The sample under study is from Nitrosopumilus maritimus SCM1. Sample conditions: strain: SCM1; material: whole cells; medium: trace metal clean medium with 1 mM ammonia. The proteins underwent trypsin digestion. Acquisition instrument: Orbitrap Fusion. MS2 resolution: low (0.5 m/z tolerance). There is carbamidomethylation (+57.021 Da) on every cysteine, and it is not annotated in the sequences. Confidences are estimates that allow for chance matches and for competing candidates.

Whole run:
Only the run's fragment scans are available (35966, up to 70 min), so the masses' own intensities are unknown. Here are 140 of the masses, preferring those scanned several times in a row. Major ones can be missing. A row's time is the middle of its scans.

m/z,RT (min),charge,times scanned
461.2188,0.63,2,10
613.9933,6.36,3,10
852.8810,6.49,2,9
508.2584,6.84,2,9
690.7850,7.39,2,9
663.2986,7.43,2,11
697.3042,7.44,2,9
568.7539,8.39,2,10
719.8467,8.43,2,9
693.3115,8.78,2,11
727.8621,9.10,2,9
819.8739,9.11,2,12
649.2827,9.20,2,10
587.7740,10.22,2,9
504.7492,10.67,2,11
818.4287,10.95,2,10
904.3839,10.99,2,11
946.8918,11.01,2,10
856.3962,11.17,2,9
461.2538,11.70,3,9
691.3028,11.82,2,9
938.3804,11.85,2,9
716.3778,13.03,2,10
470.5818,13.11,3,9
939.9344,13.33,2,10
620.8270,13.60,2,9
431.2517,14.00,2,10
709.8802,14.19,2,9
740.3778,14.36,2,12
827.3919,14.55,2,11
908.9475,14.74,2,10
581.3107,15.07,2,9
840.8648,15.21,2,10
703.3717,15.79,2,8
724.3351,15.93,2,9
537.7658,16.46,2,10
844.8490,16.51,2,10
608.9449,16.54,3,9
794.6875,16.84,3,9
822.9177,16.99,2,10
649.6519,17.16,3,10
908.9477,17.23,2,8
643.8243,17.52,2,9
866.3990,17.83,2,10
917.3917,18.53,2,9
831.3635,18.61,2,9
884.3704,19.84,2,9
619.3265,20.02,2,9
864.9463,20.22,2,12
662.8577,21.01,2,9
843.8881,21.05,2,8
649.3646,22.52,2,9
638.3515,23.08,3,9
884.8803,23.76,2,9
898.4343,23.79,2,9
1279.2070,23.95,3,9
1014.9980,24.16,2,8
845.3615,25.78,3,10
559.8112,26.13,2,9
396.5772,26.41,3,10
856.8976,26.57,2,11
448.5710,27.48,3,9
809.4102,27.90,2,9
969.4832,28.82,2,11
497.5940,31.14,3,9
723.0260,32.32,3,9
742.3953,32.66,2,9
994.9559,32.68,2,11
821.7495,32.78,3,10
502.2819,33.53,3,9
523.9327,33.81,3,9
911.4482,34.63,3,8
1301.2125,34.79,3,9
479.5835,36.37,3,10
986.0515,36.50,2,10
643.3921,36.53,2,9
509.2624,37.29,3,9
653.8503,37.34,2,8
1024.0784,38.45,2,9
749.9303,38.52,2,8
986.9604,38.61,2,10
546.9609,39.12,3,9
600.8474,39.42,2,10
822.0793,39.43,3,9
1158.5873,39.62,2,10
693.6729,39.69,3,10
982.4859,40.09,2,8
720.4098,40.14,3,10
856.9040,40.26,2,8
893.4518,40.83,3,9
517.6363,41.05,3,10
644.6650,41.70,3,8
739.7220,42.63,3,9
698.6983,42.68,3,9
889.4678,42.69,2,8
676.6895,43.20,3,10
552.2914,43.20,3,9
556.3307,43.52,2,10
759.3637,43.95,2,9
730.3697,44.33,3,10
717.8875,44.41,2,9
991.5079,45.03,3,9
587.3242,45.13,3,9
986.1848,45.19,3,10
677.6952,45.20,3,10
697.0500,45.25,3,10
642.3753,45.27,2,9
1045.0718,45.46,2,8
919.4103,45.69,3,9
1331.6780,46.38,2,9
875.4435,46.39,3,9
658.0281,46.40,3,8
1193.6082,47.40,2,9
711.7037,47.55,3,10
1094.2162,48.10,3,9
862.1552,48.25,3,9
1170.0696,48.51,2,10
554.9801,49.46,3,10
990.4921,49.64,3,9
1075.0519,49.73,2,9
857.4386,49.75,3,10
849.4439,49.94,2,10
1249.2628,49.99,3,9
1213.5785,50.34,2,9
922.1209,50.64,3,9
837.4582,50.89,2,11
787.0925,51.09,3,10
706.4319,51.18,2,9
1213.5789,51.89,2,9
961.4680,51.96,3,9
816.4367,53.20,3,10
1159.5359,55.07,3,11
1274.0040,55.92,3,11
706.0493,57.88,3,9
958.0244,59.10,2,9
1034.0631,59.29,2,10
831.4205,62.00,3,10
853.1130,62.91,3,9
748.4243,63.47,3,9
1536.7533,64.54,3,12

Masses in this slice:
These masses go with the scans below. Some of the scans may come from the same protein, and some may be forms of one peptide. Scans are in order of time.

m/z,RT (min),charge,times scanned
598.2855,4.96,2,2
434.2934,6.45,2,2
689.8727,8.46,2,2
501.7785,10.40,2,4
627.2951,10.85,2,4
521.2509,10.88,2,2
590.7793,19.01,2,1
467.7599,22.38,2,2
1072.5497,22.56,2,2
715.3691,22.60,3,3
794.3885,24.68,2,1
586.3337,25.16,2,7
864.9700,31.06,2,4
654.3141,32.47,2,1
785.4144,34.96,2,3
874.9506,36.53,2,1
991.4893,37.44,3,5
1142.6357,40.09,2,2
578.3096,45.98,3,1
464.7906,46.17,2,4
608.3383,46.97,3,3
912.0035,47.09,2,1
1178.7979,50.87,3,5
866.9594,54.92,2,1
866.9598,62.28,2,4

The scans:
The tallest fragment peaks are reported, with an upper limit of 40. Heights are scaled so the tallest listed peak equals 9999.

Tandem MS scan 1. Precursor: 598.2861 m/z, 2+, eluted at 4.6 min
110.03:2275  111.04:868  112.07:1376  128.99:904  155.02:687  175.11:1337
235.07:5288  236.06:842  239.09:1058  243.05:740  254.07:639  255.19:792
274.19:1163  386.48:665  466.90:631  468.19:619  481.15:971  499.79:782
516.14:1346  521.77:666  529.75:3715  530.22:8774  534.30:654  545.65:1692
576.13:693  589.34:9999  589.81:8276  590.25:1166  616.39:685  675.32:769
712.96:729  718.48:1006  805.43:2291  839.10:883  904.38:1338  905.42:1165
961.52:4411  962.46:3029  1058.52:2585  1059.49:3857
Matched peaks: 175.11 is y1 +R | 718.48 is y5 | 805.43 is y6 +S | 904.38 is y7 +V | 961.52 is y8 +G | 481.15 is y8²⁺ | 1058.52 is y9 +P | 530.22 is y9²⁺ | 235.07 is b2 +HP | 274.19 is b3-H2O | 589.34 is p-H2O²⁺ | 962.46 is y8 isotope
Best hit: HPGVSHNYER (0.99)
Source protein: siroheme decarboxylase (Nmar_0512, A9A1Z5)

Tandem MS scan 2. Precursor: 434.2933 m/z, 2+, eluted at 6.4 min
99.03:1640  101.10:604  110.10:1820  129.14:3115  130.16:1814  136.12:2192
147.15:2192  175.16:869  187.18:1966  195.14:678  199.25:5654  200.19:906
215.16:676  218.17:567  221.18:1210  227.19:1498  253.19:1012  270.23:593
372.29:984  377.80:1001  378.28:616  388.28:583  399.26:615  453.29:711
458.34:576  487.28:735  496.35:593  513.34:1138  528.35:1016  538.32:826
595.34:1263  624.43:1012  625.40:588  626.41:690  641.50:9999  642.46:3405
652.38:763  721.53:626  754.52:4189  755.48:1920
Matched peaks: 147.15 is y1 +K | 372.29 is y3 +PQ | 528.35 is y4 +R | 641.50 is y5 +I | 754.52 is y6 +I | 377.80 is y6²⁺ | 227.19 is b2 +II | 496.35 is b4 +IR | 721.53 is b6 +PQ | 129.14 is y1-H2O | 624.43 is y5-NH3 | 199.25 is a2 | 642.46 is y5 isotope | 755.48 is y6 isotope
Best hit: IIIRPQK (0.99)
Source protein: DUF4352 domain-containing protein (Nmar_0789, A9A5H4)

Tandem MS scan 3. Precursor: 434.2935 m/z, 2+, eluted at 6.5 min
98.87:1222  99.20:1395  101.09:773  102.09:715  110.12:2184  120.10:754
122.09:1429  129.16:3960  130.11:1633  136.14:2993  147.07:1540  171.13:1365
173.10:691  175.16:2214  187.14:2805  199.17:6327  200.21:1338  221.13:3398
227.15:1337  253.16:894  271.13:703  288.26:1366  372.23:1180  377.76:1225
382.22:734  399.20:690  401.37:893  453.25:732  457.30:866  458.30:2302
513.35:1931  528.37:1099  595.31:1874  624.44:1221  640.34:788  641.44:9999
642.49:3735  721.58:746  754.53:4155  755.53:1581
The same precursor as scan 2 and at about the same time. Shared peaks include that scan's b2, b6, y1, y3, y4, y5, y6 and y6²⁺.
Matched peaks: 147.07 is y1 +K | 372.23 is y3 +PQ | 528.37 is y4 +R | 641.44 is y5 +I | 754.53 is y6 +I | 377.76 is y6²⁺ | 227.15 is b2 +II | 721.58 is b6 | 129.16 is y1-H2O | 624.44 is y5-NH3 | 199.17 is a2 | 642.49 is y5 isotope | 755.53 is y6 isotope
Best hit: IIIRPQK (0.99)
Source protein: DUF4352 domain-containing protein (Nmar_0789, A9A5H4)

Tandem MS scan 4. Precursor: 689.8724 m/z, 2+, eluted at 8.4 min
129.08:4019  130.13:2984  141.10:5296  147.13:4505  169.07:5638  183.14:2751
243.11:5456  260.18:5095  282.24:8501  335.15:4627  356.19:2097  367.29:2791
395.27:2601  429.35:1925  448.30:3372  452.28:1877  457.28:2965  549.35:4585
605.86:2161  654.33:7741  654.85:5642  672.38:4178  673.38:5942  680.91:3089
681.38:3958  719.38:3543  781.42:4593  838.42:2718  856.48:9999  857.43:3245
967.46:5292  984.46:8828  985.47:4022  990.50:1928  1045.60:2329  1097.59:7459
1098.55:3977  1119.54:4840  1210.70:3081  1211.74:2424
Matched peaks: 147.13 is y1 +K | 260.18 is y2 +L | 719.38 is y6 | 856.48 is y7 +H | 984.46 is y8 +Q | 1097.59 is y9 +I | 549.35 is y9²⁺ | 1210.70 is y10 +I | 605.86 is y10²⁺ | 654.33 is y11²⁺ +P | 169.07 is b2 +AP | 282.24 is b3 +I | 395.27 is b4 +I | 452.28 is b8²⁺ | 990.50 is b9 +S | 1119.54 is b10 +E | 129.08 is y1-H2O | 838.42 is y7-H2O | 141.10 is a2 | 367.29 is a4 | 680.91 is p-H2O²⁺ | 857.43 is y7 isotope | 985.47 is y8 isotope | 1098.55 is y9 isotope | 1211.74 is y10 isotope
Best hit: APIIQHENSELK (0.99)
Source protein: Beta-lactamase domain protein (Nmar_0321, A9A433)

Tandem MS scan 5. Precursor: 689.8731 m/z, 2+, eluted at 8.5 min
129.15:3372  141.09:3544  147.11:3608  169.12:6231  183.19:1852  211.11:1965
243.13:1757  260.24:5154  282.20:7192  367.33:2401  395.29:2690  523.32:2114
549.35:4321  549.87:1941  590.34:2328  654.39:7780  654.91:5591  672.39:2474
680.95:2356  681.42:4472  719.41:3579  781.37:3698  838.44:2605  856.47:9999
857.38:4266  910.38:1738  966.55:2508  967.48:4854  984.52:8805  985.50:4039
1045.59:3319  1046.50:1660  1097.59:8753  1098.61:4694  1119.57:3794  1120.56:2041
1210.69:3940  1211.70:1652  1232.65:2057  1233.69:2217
Same precursor as scan 4 and at about the same time. The peaks in common include that scan's y2, y6, y7, y8, y9, y9²⁺, y10 and y11²⁺.
Matched peaks: 147.11 is y1 +K | 260.24 is y2 +L | 590.34 is y5 +NSE | 719.41 is y6 +E | 856.47 is y7 +H | 984.52 is y8 +Q | 1097.59 is y9 +I | 549.35 is y9²⁺ | 1210.69 is y10 +I | 654.39 is y11²⁺ +P | 169.12 is b2 +AP | 282.20 is b3 +I | 395.29 is b4 +I | 523.32 is b5 +Q | 1119.57 is b10 | 1232.65 is b11 +L | 129.15 is y1-H2O | 243.13 is y2-NH3 | 838.44 is y7-H2O | 966.55 is y8-H2O | 141.09 is a2 | 367.33 is a4 | 680.95 is p-H2O²⁺ | 857.38 is y7 isotope | 985.50 is y8 isotope | 1098.61 is y9 isotope | 1120.56 is b10 isotope | 1211.70 is y10 isotope
Best hit: APIIQHENSELK (0.99)
Source protein: Beta-lactamase domain protein (Nmar_0321, A9A433)

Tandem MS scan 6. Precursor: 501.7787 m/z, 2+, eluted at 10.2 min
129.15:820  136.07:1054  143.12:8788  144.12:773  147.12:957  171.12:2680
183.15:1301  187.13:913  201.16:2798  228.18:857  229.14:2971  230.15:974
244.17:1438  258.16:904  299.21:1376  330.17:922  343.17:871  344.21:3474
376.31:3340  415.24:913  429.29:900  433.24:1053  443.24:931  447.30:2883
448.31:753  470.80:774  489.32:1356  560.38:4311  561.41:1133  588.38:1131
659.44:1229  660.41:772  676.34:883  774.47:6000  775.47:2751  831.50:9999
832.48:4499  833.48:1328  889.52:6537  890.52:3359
Matched peaks: 147.12 is y1 +K | 376.31 is y3 +TQ | 447.30 is y4 +A | 560.38 is y5 +I | 659.44 is y6 +V | 330.17 is y6²⁺ | 774.47 is y7 +D | 889.52 is y8 +D | 229.14 is b2 +ID | 344.21 is b3 +D | 443.24 is b4 +V | 129.15 is y1-H2O | 258.16 is y2-NH3 | 429.29 is y4-H2O | 201.16 is a2 | 415.24 is a4 | 448.31 is y4 isotope | 561.41 is y5 isotope | 775.47 is y7 isotope | 890.52 is y8 isotope
Best hit: IDDVIATQK (0.99)
Source protein: Thermosome (Nmar_1792, A9A3Y8)

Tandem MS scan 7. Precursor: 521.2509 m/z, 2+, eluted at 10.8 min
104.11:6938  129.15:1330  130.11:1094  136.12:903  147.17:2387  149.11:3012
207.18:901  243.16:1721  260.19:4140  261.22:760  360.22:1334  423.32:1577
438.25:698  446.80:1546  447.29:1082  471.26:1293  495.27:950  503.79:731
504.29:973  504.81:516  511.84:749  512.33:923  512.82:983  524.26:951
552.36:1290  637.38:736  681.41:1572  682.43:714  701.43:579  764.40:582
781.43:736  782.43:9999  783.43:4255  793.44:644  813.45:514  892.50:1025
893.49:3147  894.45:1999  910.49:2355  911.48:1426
Matched peaks: 147.17 is y1 +K | 423.32 is y3 +YI | 552.36 is y4 +E | 681.41 is y5 +E | 782.43 is y6 +T | 910.49 is y7 +Q | 129.15 is y1-H2O | 892.50 is y7-H2O | 893.49 is y7-NH3 | 446.80 is y7-H2O²⁺ | 243.16 is b2-NH3 | 260.19 is b2 or y2 | 512.33 is p-H2O²⁺ | 136.12 is imm Y | 682.43 is y5 isotope | 783.43 is y6 isotope | 894.45 is y7-NH3 isotope | 911.48 is y7 isotope
Best hit: MQTEEYIK (0.99)
Source protein: Methionine aminopeptidase (map, A9A368)

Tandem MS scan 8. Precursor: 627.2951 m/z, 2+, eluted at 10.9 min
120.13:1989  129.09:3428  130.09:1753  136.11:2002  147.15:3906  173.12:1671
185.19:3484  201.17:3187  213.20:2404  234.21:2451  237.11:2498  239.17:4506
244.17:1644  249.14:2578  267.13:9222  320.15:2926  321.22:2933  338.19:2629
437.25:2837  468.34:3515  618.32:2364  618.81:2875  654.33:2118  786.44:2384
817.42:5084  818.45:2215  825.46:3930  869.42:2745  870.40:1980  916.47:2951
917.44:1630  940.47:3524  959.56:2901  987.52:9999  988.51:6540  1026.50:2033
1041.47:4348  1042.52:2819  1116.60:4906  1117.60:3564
Matched peaks: 147.15 is y1 +K | 234.21 is y2 +S | 321.22 is y3 +S | 468.34 is y4 +F | 654.33 is y6 +GE | 817.42 is y7 +Y | 916.47 is y8 +V | 987.52 is y9 +A | 1116.60 is y10 +E | 267.13 is b2 +HE | 338.19 is b3 +A | 437.25 is b4 +V | 786.44 is b7 +YGE | 129.09 is y1-H2O | 249.14 is b2-H2O | 320.15 is b3-H2O | 239.17 is a2 | 618.32 is p-H2O²⁺ | 120.13 is imm F | 136.11 is imm Y | 818.45 is y7 isotope | 917.44 is y8 isotope | 988.51 is y9 isotope | 1117.60 is y10 isotope
Best hit: HEAVYGEFSSK (0.99)
Source protein: DUF4352 domain-containing protein (Nmar_0789, A9A5H4)

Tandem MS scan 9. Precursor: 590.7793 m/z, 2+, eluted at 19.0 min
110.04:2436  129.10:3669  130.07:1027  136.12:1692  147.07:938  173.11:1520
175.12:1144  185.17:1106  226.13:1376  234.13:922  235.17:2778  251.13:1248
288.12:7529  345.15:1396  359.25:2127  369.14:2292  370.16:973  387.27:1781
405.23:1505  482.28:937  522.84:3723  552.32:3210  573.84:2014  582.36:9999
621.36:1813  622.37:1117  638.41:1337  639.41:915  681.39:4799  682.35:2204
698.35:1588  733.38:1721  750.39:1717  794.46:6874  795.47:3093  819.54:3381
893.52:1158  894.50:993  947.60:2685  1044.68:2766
Matched peaks: 147.07 is y1 +K | 234.13 is y2 +S | 405.23 is y4 +GN | 552.32 is y5 +F | 681.39 is y6 +E | 794.46 is y7 +I | 893.52 is y8 +V | 173.11 is b2 +DG | 288.12 is b3 +D | 947.60 is b9 | 129.10 is y1-H2O | 369.14 is b4-H2O | 482.28 is b5-H2O | 359.25 is a4 | 387.27 is b4 or y4-H2O | 682.35 is y6 isotope | 795.47 is y7 isotope
Best hit: DGDVIEFGNSK (0.99)
Source protein: Beta-lactamase domain protein (Nmar_0321, A9A433)

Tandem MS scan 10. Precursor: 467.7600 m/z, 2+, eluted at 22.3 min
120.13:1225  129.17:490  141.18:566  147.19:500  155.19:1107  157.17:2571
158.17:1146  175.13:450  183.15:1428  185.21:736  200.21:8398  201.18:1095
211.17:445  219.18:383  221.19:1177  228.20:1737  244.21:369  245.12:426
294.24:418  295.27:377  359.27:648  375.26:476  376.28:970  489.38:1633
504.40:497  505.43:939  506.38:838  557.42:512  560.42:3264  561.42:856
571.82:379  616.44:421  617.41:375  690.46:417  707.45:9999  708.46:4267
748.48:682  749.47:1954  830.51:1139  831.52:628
Matched peaks: 175.13 is y1 +R | 376.28 is y3 +NS | 489.38 is y4 +I | 560.42 is y5 +A | 707.45 is y6 +F | 228.20 is b2 +NI | 375.26 is b3 +F | 157.17 is y1-H2O | 244.21 is y2-H2O | 359.27 is y3-NH3 | 690.46 is y6-NH3 | 211.17 is b2-NH3 | 200.21 is a2 | 120.13 is imm F | 561.42 is y5 isotope | 708.46 is y6 isotope
Best hit: NIFAINSR (0.99)
Source protein: Methionine aminopeptidase (map, A9A368)

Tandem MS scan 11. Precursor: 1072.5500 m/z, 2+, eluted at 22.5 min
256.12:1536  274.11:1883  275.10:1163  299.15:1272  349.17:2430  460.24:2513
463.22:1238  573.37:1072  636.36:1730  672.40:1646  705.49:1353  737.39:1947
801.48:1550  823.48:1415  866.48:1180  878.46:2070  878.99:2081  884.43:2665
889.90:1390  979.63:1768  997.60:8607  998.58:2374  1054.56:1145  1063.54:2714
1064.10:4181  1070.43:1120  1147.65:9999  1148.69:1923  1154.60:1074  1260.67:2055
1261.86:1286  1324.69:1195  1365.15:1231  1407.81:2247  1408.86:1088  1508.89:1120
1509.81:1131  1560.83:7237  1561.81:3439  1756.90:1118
Matched peaks: 349.17 is y3 +TTK | 705.49 is y7 | 1147.65 is y11 | 1260.67 is y12 +I | 1407.81 is y13 +F | 1508.89 is y14 +T | 823.48 is y15²⁺ +H | 299.15 is b3 +VAQ | 636.36 is b6 +AEH | 737.39 is b7 +T | 884.43 is b8 +F | 997.60 is b9 +I | 1324.69 is b12 +PTE | 1756.90 is y16-H2O | 878.99 is y16-H2O²⁺ | 866.48 is b8-H2O | 979.63 is b9-H2O | 1063.54 is p-H2O²⁺ | 998.58 is b9 isotope | 1148.69 is y11 isotope | 1261.86 is y12 isotope | 1408.86 is y13 isotope | 1509.81 is y14 isotope
Best hit: VAQAEHTFIPTEDGVTVTTK (0.90)
Source protein: Methionine aminopeptidase (map, A9A368)

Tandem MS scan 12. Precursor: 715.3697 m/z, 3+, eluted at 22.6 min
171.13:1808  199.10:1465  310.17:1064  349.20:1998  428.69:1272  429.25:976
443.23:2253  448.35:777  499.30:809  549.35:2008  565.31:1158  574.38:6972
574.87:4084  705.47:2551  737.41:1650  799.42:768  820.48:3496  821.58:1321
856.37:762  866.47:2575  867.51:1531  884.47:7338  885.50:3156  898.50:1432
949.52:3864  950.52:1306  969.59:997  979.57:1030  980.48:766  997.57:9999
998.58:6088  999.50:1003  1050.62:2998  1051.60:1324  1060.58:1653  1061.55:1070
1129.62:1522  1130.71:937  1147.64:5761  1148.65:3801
Same neutral mass as scan 11, in a different charge state and at about the same time. Recurring here: scan 11's b7, b8, b9, y3, y7 and y11.
Matched peaks: 349.20 is y3 +TTK | 448.35 is y4 +V | 549.35 is y5 +T | 705.47 is y7 +GV | 820.48 is y8 +D | 949.52 is y9 +E | 1050.62 is y10 +T | 1147.64 is y11 +P | 574.38 is y11²⁺ | 171.13 is b2 +VA | 499.30 is b5 +QAE | 737.41 is b7 +HT | 884.47 is b8 +F | 997.57 is b9 +I | 898.50 is b17²⁺ | 1129.62 is y11-H2O | 565.31 is y11-H2O²⁺ | 866.47 is b8-H2O | 979.57 is b9-H2O | 856.37 is a8 | 969.59 is a9 | 821.58 is y8 isotope | 867.51 is b8-H2O isotope | 885.50 is b8 isotope | 950.52 is y9 isotope | 998.58 is b9 isotope | 1051.60 is y10 isotope | 1130.71 is y11-H2O isotope | 1148.65 is y11 isotope
Best hit: VAQAEHTFIPTEDGVTVTTK (0.99)
Source protein: Methionine aminopeptidase (map, A9A368)

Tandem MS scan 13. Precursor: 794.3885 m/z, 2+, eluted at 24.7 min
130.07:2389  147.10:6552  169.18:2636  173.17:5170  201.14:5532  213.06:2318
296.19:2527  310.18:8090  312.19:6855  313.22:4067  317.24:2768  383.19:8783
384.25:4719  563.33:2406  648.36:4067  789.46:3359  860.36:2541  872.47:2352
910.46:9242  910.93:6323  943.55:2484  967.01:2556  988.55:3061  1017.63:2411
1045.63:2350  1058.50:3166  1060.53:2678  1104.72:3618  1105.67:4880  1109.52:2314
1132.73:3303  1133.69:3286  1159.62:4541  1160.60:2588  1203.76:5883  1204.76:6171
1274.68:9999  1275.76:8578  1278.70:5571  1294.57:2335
Matched peaks: 147.10 is y1 +Q | 310.18 is y2 +Y | 648.36 is y5 +PLQ | 872.47 is y7 +SH | 943.55 is y8 +A | 1058.50 is y9 +D | 1159.62 is y10 +T | 1274.68 is y11 +D | 201.14 is b2 +LS | 1278.70 is b12 | 130.07 is y1-NH3 | 296.19 is b3-H2O | 173.17 is a2 | 1160.60 is y10 isotope | 1275.76 is y11 isotope
Best hit: LSLDTDASHPLQYQ (0.99)
Source protein: phosphomevalonate dehydratase (Nmar_0054, A9A545)

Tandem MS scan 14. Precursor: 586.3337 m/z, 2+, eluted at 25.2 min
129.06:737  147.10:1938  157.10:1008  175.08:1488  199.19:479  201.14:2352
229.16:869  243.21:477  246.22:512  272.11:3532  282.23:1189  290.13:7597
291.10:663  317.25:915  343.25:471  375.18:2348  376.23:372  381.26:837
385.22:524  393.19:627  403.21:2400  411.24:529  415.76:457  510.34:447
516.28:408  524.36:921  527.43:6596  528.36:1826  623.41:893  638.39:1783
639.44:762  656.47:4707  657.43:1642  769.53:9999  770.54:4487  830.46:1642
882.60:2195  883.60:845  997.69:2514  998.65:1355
Matched peaks: 246.22 is y2 +VK | 317.25 is y3 +A | 527.43 is y5 +PL | 656.47 is y6 +E | 769.53 is y7 +I | 882.60 is y8 +I | 997.69 is y9 +D | 175.08 is b2 +SS | 290.13 is b3 +D | 403.21 is b4 +I | 516.28 is b5 +I | 129.06 is y1-H2O | 229.16 is y2-NH3 | 510.34 is y5-NH3 | 638.39 is y6-H2O | 157.10 is b2-H2O | 272.11 is b3-H2O | 385.22 is b4-H2O | 375.18 is a4 | 147.10 is y1 or a2 | 528.36 is y5 isotope | 657.43 is y6 isotope | 770.54 is y7 isotope | 883.60 is y8 isotope | 998.65 is y9 isotope
Best hit: SSDIIEPLAVK (0.99)
Source protein: Thermosome (Nmar_1792, A9A3Y8)

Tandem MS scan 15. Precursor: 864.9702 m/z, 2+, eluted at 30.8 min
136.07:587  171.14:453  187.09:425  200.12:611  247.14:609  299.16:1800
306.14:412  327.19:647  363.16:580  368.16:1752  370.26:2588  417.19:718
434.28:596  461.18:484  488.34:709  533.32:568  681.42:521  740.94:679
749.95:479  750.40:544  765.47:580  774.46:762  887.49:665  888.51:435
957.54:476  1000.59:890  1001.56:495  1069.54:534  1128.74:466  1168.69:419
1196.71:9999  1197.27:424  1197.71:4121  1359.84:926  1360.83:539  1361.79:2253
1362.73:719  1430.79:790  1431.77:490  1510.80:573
Matched peaks: 774.46 is y6 | 887.49 is y7 +I | 1000.59 is y8 +L | 1196.71 is y10 +PV | 1359.84 is y11 +Y | 1430.79 is y12 +A | 171.14 is b2 +AV | 299.16 is b3 +Q | 370.26 is b4 +A | 533.32 is b5 +Y | 136.07 is imm Y | 888.51 is y7 isotope | 1001.56 is y8 isotope | 1360.83 is y11 isotope | 1431.77 is y12 isotope
Best hit: AVQAYPVLIEVNEQR (0.99)
Source protein: Methionine aminopeptidase (map, A9A368)

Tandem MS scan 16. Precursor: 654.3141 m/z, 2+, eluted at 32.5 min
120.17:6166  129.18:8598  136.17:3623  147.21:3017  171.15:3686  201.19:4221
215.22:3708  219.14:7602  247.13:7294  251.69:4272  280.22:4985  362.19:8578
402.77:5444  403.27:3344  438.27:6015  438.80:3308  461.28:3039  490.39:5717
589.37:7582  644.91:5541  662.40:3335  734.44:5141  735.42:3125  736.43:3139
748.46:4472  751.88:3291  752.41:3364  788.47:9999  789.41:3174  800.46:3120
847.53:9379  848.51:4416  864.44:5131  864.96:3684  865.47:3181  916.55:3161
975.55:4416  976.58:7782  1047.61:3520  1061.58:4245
Matched peaks: 147.21 is y1 +K | 490.39 is y4 +PFV | 734.44 is y6 +DE | 847.53 is y7 +I | 1061.58 is y9 +DV | 247.13 is b2 +DM | 362.19 is b3 +D | 461.28 is b4 +V | 129.18 is y1-H2O | 219.14 is a2 | 120.17 is imm F | 735.42 is y6 isotope | 848.51 is y7 isotope
Best hit: DMDVIDEPFVK (0.99)
Source protein: siroheme decarboxylase (Nmar_0512, A9A1Z5)

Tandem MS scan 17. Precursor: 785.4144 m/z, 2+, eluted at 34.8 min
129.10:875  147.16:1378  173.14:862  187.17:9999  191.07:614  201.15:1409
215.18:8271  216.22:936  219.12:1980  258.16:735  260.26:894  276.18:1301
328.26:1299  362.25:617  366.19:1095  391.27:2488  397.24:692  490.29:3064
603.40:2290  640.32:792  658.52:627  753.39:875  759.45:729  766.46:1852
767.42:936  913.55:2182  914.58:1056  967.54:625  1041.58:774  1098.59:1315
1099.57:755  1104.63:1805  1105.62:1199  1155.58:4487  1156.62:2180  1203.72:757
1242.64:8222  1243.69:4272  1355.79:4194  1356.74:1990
Matched peaks: 147.16 is y1 +K | 276.18 is y2 +E | 391.27 is y3 +D | 490.29 is y4 +V | 603.40 is y5 +I | 766.46 is y6 +Y | 913.55 is y7 +F | 1041.58 is y8 +Q | 1098.59 is y9 +G | 1155.58 is y10 +G | 1242.64 is y11 +S | 1355.79 is y12 +L | 215.18 is b2 +TL | 328.26 is b3 +L | 967.54 is b9 | 129.10 is y1-H2O | 258.16 is y2-H2O | 397.24 is b4-H2O | 640.32 is b7-NH3 | 187.17 is a2 | 767.42 is y6 isotope | 914.58 is y7 isotope | 1099.57 is y9 isotope | 1156.62 is y10 isotope | 1243.69 is y11 isotope | 1356.74 is y12 isotope
Best hit: TLLSGGQFYIVDEK (0.99)
Source protein: DUF4352 domain-containing protein (Nmar_0789, A9A5H4)

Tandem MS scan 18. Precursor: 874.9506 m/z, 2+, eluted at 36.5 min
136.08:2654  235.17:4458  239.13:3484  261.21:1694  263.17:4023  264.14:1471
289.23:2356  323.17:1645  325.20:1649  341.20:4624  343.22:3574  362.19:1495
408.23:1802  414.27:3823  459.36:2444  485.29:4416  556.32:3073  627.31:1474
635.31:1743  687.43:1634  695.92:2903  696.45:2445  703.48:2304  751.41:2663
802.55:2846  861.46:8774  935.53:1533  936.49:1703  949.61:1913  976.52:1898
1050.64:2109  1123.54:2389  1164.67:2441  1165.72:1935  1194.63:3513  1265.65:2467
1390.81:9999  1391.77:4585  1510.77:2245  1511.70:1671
Matched peaks: 289.23 is y3 +AAK | 459.36 is y5 +GI | 703.48 is y7 +MI | 802.55 is y8 +V | 949.61 is y9 +F | 1050.64 is y10 +T | 1164.67 is y11 +N | 1390.81 is y13 +PE | 695.92 is y13²⁺ | 341.20 is b3-H2O | 1165.72 is y11 isotope | 1391.77 is y13 isotope
Best hit: ETQPENTFVMIGIAAK (0.99)
Source protein: DUF4352 domain-containing protein (Nmar_0789, A9A5H4)

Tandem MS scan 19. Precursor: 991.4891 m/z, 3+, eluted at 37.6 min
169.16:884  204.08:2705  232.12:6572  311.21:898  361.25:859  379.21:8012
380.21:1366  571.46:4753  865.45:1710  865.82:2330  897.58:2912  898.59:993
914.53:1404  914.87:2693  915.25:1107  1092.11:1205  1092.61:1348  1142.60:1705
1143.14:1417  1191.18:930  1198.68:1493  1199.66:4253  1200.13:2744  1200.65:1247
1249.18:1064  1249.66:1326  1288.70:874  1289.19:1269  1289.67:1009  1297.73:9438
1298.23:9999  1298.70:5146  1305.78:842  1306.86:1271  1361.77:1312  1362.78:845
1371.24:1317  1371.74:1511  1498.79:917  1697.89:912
Matched peaks: 361.25 is y3 +TIK | 571.46 is y5 +PI | 897.58 is y8 +PND | 1198.68 is y11 +TAE | 1361.77 is y12 +Y | 1498.79 is y13 +H | 1092.11 is y20²⁺ | 1142.60 is y21²⁺ +T | 1199.66 is y22²⁺ +N | 1249.18 is y23²⁺ +V | 1297.73 is y24²⁺ +P | 865.82 is y24³⁺ | 1371.24 is y25²⁺ +F | 914.87 is y25³⁺ | 232.12 is b2 +CA | 379.21 is b3 +F | 1306.86 is b24²⁺ | 1288.70 is y24-H2O²⁺ | 204.08 is a2 | 380.21 is b3 isotope | 898.59 is y8 isotope | 1362.78 is y12 isotope
Best hit: CAFPVNTSINEVAAHYTAEPNDPITIK (0.99)
Source protein: Methionine aminopeptidase (map, A9A368)

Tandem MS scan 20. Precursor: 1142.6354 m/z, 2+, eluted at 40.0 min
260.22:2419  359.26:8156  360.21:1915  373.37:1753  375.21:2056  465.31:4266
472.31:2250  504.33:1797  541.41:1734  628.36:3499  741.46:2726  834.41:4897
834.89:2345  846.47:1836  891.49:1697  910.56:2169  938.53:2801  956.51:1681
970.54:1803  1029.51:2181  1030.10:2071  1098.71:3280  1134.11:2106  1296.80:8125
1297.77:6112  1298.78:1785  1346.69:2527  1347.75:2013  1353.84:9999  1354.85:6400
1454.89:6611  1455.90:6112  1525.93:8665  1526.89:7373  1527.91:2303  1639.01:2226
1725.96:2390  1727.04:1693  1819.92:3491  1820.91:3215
Matched peaks: 359.26 is y3 +PSR | 472.31 is y4 +I | 1098.71 is y10 | 1296.80 is y12 +PT | 1353.84 is y13 +G | 1454.89 is y14 +T | 1525.93 is y15 +A | 1639.01 is y16 +I | 1725.96 is y17 +S | 541.41 is b6-H2O | 628.36 is b7-H2O | 741.46 is b8-H2O | 970.54 is b11-H2O | 360.21 is y3 isotope | 1297.77 is y12 isotope | 1354.85 is y13 isotope | 1455.90 is y14 isotope | 1526.89 is y15 isotope | 1727.04 is y17 isotope
Best hit: IGSMVASIATGPTPITTTIIPSR (0.90)
Source protein: Proteasome assembly chaperone 3 (Nmar_1598, A9A616)

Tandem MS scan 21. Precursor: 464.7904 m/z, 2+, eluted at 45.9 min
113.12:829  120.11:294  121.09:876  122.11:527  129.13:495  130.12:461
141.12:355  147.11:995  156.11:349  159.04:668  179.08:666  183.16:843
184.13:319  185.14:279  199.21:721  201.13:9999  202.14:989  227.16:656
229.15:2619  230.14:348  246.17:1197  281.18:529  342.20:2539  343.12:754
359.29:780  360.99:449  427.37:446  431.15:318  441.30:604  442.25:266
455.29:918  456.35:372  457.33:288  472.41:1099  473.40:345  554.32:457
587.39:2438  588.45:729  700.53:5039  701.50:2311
Matched peaks: 147.11 is y1 +K | 246.17 is y2 +V | 359.29 is y3 +L | 472.41 is y4 +I | 587.39 is y5 +D | 700.53 is y6 +L | 229.15 is b2 +DL | 342.20 is b3 +L | 129.13 is y1-H2O | 201.13 is a2 | 473.40 is y4 isotope | 588.45 is y5 isotope | 701.50 is y6 isotope
Best hit: DLLDILVK (0.99)
Source protein: Methionine aminopeptidase (map, A9A368)

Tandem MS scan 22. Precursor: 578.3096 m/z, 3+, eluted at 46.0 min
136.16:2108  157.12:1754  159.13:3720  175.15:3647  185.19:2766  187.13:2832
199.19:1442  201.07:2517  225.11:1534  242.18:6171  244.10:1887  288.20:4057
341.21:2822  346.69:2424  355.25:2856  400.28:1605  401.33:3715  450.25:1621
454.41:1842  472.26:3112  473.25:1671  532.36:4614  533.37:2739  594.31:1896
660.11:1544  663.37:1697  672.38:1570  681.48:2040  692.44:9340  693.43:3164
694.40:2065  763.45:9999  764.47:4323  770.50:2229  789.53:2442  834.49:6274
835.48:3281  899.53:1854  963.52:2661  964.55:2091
Matched peaks: 175.15 is y1 +R | 288.20 is y2 +L | 401.33 is y3 +I | 532.36 is y4 +M | 692.44 is y5 +C | 346.69 is y5²⁺ | 763.45 is y6 +A | 834.49 is y7 +A | 963.52 is y8 +E | 242.18 is b2 +LQ | 355.25 is b3 +I | 454.41 is b4 +V | 770.50 is b8 | 899.53 is b9 +E | 450.25 is b9²⁺ | 157.12 is y1-H2O | 225.11 is b2-NH3 | 594.31 is b6-H2O | 681.48 is b7-H2O | 693.43 is y5 isotope | 764.47 is y6 isotope | 835.48 is y7 isotope | 964.55 is y8 isotope
Best hit: LQIVSASAEAACMILR (0.99)
Source protein: Thermosome (Nmar_1792, A9A3Y8)

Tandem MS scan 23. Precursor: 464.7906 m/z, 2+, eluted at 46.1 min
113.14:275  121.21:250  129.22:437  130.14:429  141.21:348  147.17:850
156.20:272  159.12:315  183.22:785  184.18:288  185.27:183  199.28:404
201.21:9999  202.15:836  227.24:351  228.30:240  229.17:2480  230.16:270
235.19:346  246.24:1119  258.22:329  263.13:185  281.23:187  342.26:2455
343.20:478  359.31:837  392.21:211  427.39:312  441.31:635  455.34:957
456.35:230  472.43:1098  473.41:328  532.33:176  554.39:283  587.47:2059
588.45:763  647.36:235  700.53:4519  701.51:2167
The same precursor as scan 21 and at about the same time. Recurring here: that scan's b2, b3, y1, y2, y3, y4, y5 and y6.
Matched peaks: 147.17 is y1 +K | 246.24 is y2 +V | 359.31 is y3 +L | 472.43 is y4 +I | 587.47 is y5 +D | 700.53 is y6 +L | 229.17 is b2 +DL | 342.26 is b3 +L | 129.22 is y1-H2O | 455.34 is y4-NH3 | 201.21 is a2 | 456.35 is y4-NH3 isotope | 473.41 is y4 isotope | 588.45 is y5 isotope | 701.51 is y6 isotope
Best hit: DLLDILVK (0.99)
Source protein: Methionine aminopeptidase (map, A9A368)

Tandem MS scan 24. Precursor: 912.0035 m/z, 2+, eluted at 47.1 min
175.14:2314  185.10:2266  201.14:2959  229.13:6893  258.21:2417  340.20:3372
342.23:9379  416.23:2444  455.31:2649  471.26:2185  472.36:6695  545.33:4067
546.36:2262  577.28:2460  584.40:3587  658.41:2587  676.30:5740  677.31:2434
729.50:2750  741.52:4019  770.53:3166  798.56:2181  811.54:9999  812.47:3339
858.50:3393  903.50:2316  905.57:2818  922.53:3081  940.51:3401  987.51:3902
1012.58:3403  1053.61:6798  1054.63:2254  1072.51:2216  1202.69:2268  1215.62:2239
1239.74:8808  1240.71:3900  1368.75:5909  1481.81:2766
Matched peaks: 472.36 is y4 | 811.54 is y7 +PNK | 940.51 is y8 +E | 471.26 is y8²⁺ | 1053.61 is y9 +L | 1239.74 is y10 +W | 1368.75 is y11 +E | 1481.81 is y12 +L | 741.52 is y12²⁺ | 229.13 is b2 +DL | 342.23 is b3 +L | 455.31 is b4 +L | 584.40 is b5 +E | 770.53 is b6 +W | 1012.58 is b8 +LE | 258.21 is y2-H2O | 201.14 is a2 | 812.47 is y7 isotope | 1054.63 is y9 isotope | 1240.71 is y10 isotope
Best hit: DLLLEWLEPNKPVEK (0.99)
Source protein: DUF4352 domain-containing protein (Nmar_0789, A9A5H4)

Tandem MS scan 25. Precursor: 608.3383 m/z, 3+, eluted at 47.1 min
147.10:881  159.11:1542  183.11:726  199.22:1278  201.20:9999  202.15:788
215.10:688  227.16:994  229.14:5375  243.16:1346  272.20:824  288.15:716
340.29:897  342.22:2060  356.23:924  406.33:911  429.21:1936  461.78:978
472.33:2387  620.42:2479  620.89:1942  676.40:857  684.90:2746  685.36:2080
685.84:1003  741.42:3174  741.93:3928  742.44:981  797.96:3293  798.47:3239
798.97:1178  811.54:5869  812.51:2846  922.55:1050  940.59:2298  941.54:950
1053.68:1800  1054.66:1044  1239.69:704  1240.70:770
Same neutral mass as scan 24, in a different charge state and at about the same time. Recurring here: scan 24's b2, b3, y4, y7, y8, y9, y10 and y12²⁺.
Matched peaks: 147.10 is y1 +K | 472.33 is y4 +PVE | 811.54 is y7 +PNK | 406.33 is y7²⁺ | 940.59 is y8 +E | 1053.68 is y9 +L | 1239.69 is y10 +W | 620.42 is y10²⁺ | 684.90 is y11²⁺ +E | 741.42 is y12²⁺ +L | 797.96 is y13²⁺ +L | 229.14 is b2 +DL | 342.22 is b3 +L | 922.55 is y8-H2O | 461.78 is y8-H2O²⁺ | 201.20 is a2 | 159.11 is imm W | 812.51 is y7 isotope | 941.54 is y8 isotope | 1054.66 is y9 isotope
Best hit: DLLLEWLEPNKPVEK (0.99)
Source protein: DUF4352 domain-containing protein (Nmar_0789, A9A5H4)

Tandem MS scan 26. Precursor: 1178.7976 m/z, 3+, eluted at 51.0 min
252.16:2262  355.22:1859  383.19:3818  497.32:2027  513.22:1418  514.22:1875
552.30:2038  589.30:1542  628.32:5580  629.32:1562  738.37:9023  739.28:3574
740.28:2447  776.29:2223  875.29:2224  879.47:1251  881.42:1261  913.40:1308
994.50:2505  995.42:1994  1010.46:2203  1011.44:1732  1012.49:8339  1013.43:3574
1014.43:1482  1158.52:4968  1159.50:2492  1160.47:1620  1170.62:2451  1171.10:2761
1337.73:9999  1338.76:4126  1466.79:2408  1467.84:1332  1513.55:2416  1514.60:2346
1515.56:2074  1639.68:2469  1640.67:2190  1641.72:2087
Matched peaks: 738.37 is y7 | 1513.55 is y16 | 881.42 is b12 | 1012.49 is b13 +M | 1639.68 is b20 | 994.50 is b13-H2O | 739.28 is y7 isotope | 995.42 is b13-H2O isotope | 1013.43 is b13 isotope | 1514.60 is y16 isotope | 1640.67 is b20 isotope
Best hit: SAGGPPGGGEGGMPPGMGGMPPGMPGMGGMGGMPDMGGMM (0.60)
Source protein: Thermosome (Nmar_1792, A9A3Y8), if the peptide is right

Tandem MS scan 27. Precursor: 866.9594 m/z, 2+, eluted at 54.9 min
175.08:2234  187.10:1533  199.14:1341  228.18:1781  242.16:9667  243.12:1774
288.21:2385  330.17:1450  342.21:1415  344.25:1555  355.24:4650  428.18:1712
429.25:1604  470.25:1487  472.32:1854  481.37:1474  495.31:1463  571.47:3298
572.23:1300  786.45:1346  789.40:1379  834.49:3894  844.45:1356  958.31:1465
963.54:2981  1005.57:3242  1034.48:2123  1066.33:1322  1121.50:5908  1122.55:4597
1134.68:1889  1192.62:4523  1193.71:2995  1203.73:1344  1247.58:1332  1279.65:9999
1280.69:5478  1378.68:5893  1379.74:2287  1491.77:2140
Same neutral mass as scan 22, in a different charge state, but 9 min later. Recurring here: scan 22's b2, b3, y1, y2, y7 and y8.
Matched peaks: 175.08 is y1 +R | 288.21 is y2 +L | 834.49 is y7 | 963.54 is y8 +E | 1034.48 is y9 +A | 1121.50 is y10 +S | 1192.62 is y11 +A | 1279.65 is y12 +S | 1378.68 is y13 +V | 1491.77 is y14 +I | 242.16 is b2 +LQ | 355.24 is b3 +I | 1122.55 is y10 isotope | 1193.71 is y11 isotope | 1280.69 is y12 isotope | 1379.74 is y13 isotope
Best hit: LQIVSASAEAACMILR (0.99)
Source protein: Thermosome (Nmar_1792, A9A3Y8)

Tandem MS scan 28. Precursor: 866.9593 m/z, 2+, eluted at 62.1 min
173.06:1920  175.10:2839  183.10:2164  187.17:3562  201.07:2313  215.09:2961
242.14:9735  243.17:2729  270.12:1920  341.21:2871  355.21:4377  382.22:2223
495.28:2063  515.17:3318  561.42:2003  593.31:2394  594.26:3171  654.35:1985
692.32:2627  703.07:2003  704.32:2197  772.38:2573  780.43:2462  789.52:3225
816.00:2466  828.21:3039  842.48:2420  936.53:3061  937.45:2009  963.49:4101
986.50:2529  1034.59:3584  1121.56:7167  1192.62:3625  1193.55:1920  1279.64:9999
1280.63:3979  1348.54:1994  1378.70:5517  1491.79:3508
Same precursor as scan 27, but 7 min later. Shared peaks include that scan's y1, y8, y9, y10, y11, y12, y13 and y14.
Matched peaks: 175.10 is y1 +R | 692.32 is y5 | 963.49 is y8 +EAA | 1034.59 is y9 +A | 1121.56 is y10 +S | 561.42 is y10²⁺ | 1192.62 is y11 +A | 1279.64 is y12 +S | 1378.70 is y13 +V | 1491.79 is y14 +I | 242.14 is b2 +LQ | 355.21 is b3 +I | 270.12 is y2-H2O | 1193.55 is y11 isotope | 1280.63 is y12 isotope
Best hit: LQIVSASAEAACMILR (0.99)
Source protein: Thermosome (Nmar_1792, A9A3Y8)

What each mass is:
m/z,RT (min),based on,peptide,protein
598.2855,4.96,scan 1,HPGVSHNYER,siroheme decarboxylase (A9A1Z5)
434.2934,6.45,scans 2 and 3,IIIRPQK,DUF4352 domain-containing protein (A9A5H4)
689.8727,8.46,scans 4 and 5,APIIQHENSELK,Beta-lactamase domain protein (A9A433)
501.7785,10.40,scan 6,IDDVIATQK,Thermosome (A9A3Y8)
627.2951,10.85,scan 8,HEAVYGEFSSK,DUF4352 domain-containing protein (A9A5H4)
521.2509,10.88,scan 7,MQTEEYIK,map
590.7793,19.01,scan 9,DGDVIEFGNSK,Beta-lactamase domain protein (A9A433)
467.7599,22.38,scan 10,NIFAINSR,map
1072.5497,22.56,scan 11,VAQAEHTFIPTEDGVTVTTK,map
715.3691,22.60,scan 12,VAQAEHTFIPTEDGVTVTTK,map
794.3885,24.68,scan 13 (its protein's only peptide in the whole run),LSLDTDASHPLQYQ,phosphomevalonate dehydratase (A9A545) (rests on one peptide)
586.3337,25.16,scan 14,SSDIIEPLAVK,Thermosome (A9A3Y8)
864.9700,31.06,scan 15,AVQAYPVLIEVNEQR,map
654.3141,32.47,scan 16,DMDVIDEPFVK,siroheme decarboxylase (A9A1Z5)
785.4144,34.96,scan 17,TLLSGGQFYIVDEK,DUF4352 domain-containing protein (A9A5H4)
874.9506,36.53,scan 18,ETQPENTFVMIGIAAK,DUF4352 domain-containing protein (A9A5H4)
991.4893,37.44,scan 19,CAFPVNTSINEVAAHYTAEPNDPITIK,map
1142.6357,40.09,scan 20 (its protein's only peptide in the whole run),IGSMVASIATGPTPITTTIIPSR,Proteasome assembly chaperone 3 (A9A616) (rests on one peptide)
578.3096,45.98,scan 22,LQIVSASAEAACMILR,Thermosome (A9A3Y8)
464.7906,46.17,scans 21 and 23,DLLDILVK,map
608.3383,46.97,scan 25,DLLLEWLEPNKPVEK,DUF4352 domain-containing protein (A9A5H4)
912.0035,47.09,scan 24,DLLLEWLEPNKPVEK,DUF4352 domain-containing protein (A9A5H4)
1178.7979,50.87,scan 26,SAGGPPGGGEGGMPPGMGGMPPGMPGMGGMGGMPDMGGMM (uncertain),"Thermosome (A9A3Y8), if the peptide is right"
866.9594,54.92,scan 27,LQIVSASAEAACMILR,Thermosome (A9A3Y8)
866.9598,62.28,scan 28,LQIVSASAEAACMILR,Thermosome (A9A3Y8)

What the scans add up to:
- Scans 1 and 16: 2 peptides of siroheme decarboxylase (Nmar_0512, A9A1Z5). These scans cover residues 91-100 and 189-199 of its 341 residues.
- Scans 2, 3, 8, 17, 18, 24 and 25: 5 peptides of DUF4352 domain-containing protein (Nmar_0789, A9A5H4). These scans cover residues 60-75, 83-96, 100-125 and 141-147 of its 162 residues.
- Scans 4, 5 and 9: 2 peptides of Beta-lactamase domain protein (Nmar_0321, A9A433). These scans cover residues 74-85 and 92-102 of its 202 residues.
- Scans 6, 14, 22, 27 and 28: 3 peptides of Thermosome (Nmar_1792, A9A3Y8). These scans cover residues 495-530 of its 570 residues. Scan 26 may belong here too.
- Scans 7, 10, 11, 12, 15, 19, 21 and 23: 6 peptides of Methionine aminopeptidase (map, A9A368). These scans cover residues 1-8, 48-74, 205-212, 252-259 and 262-296 of its 297 residues.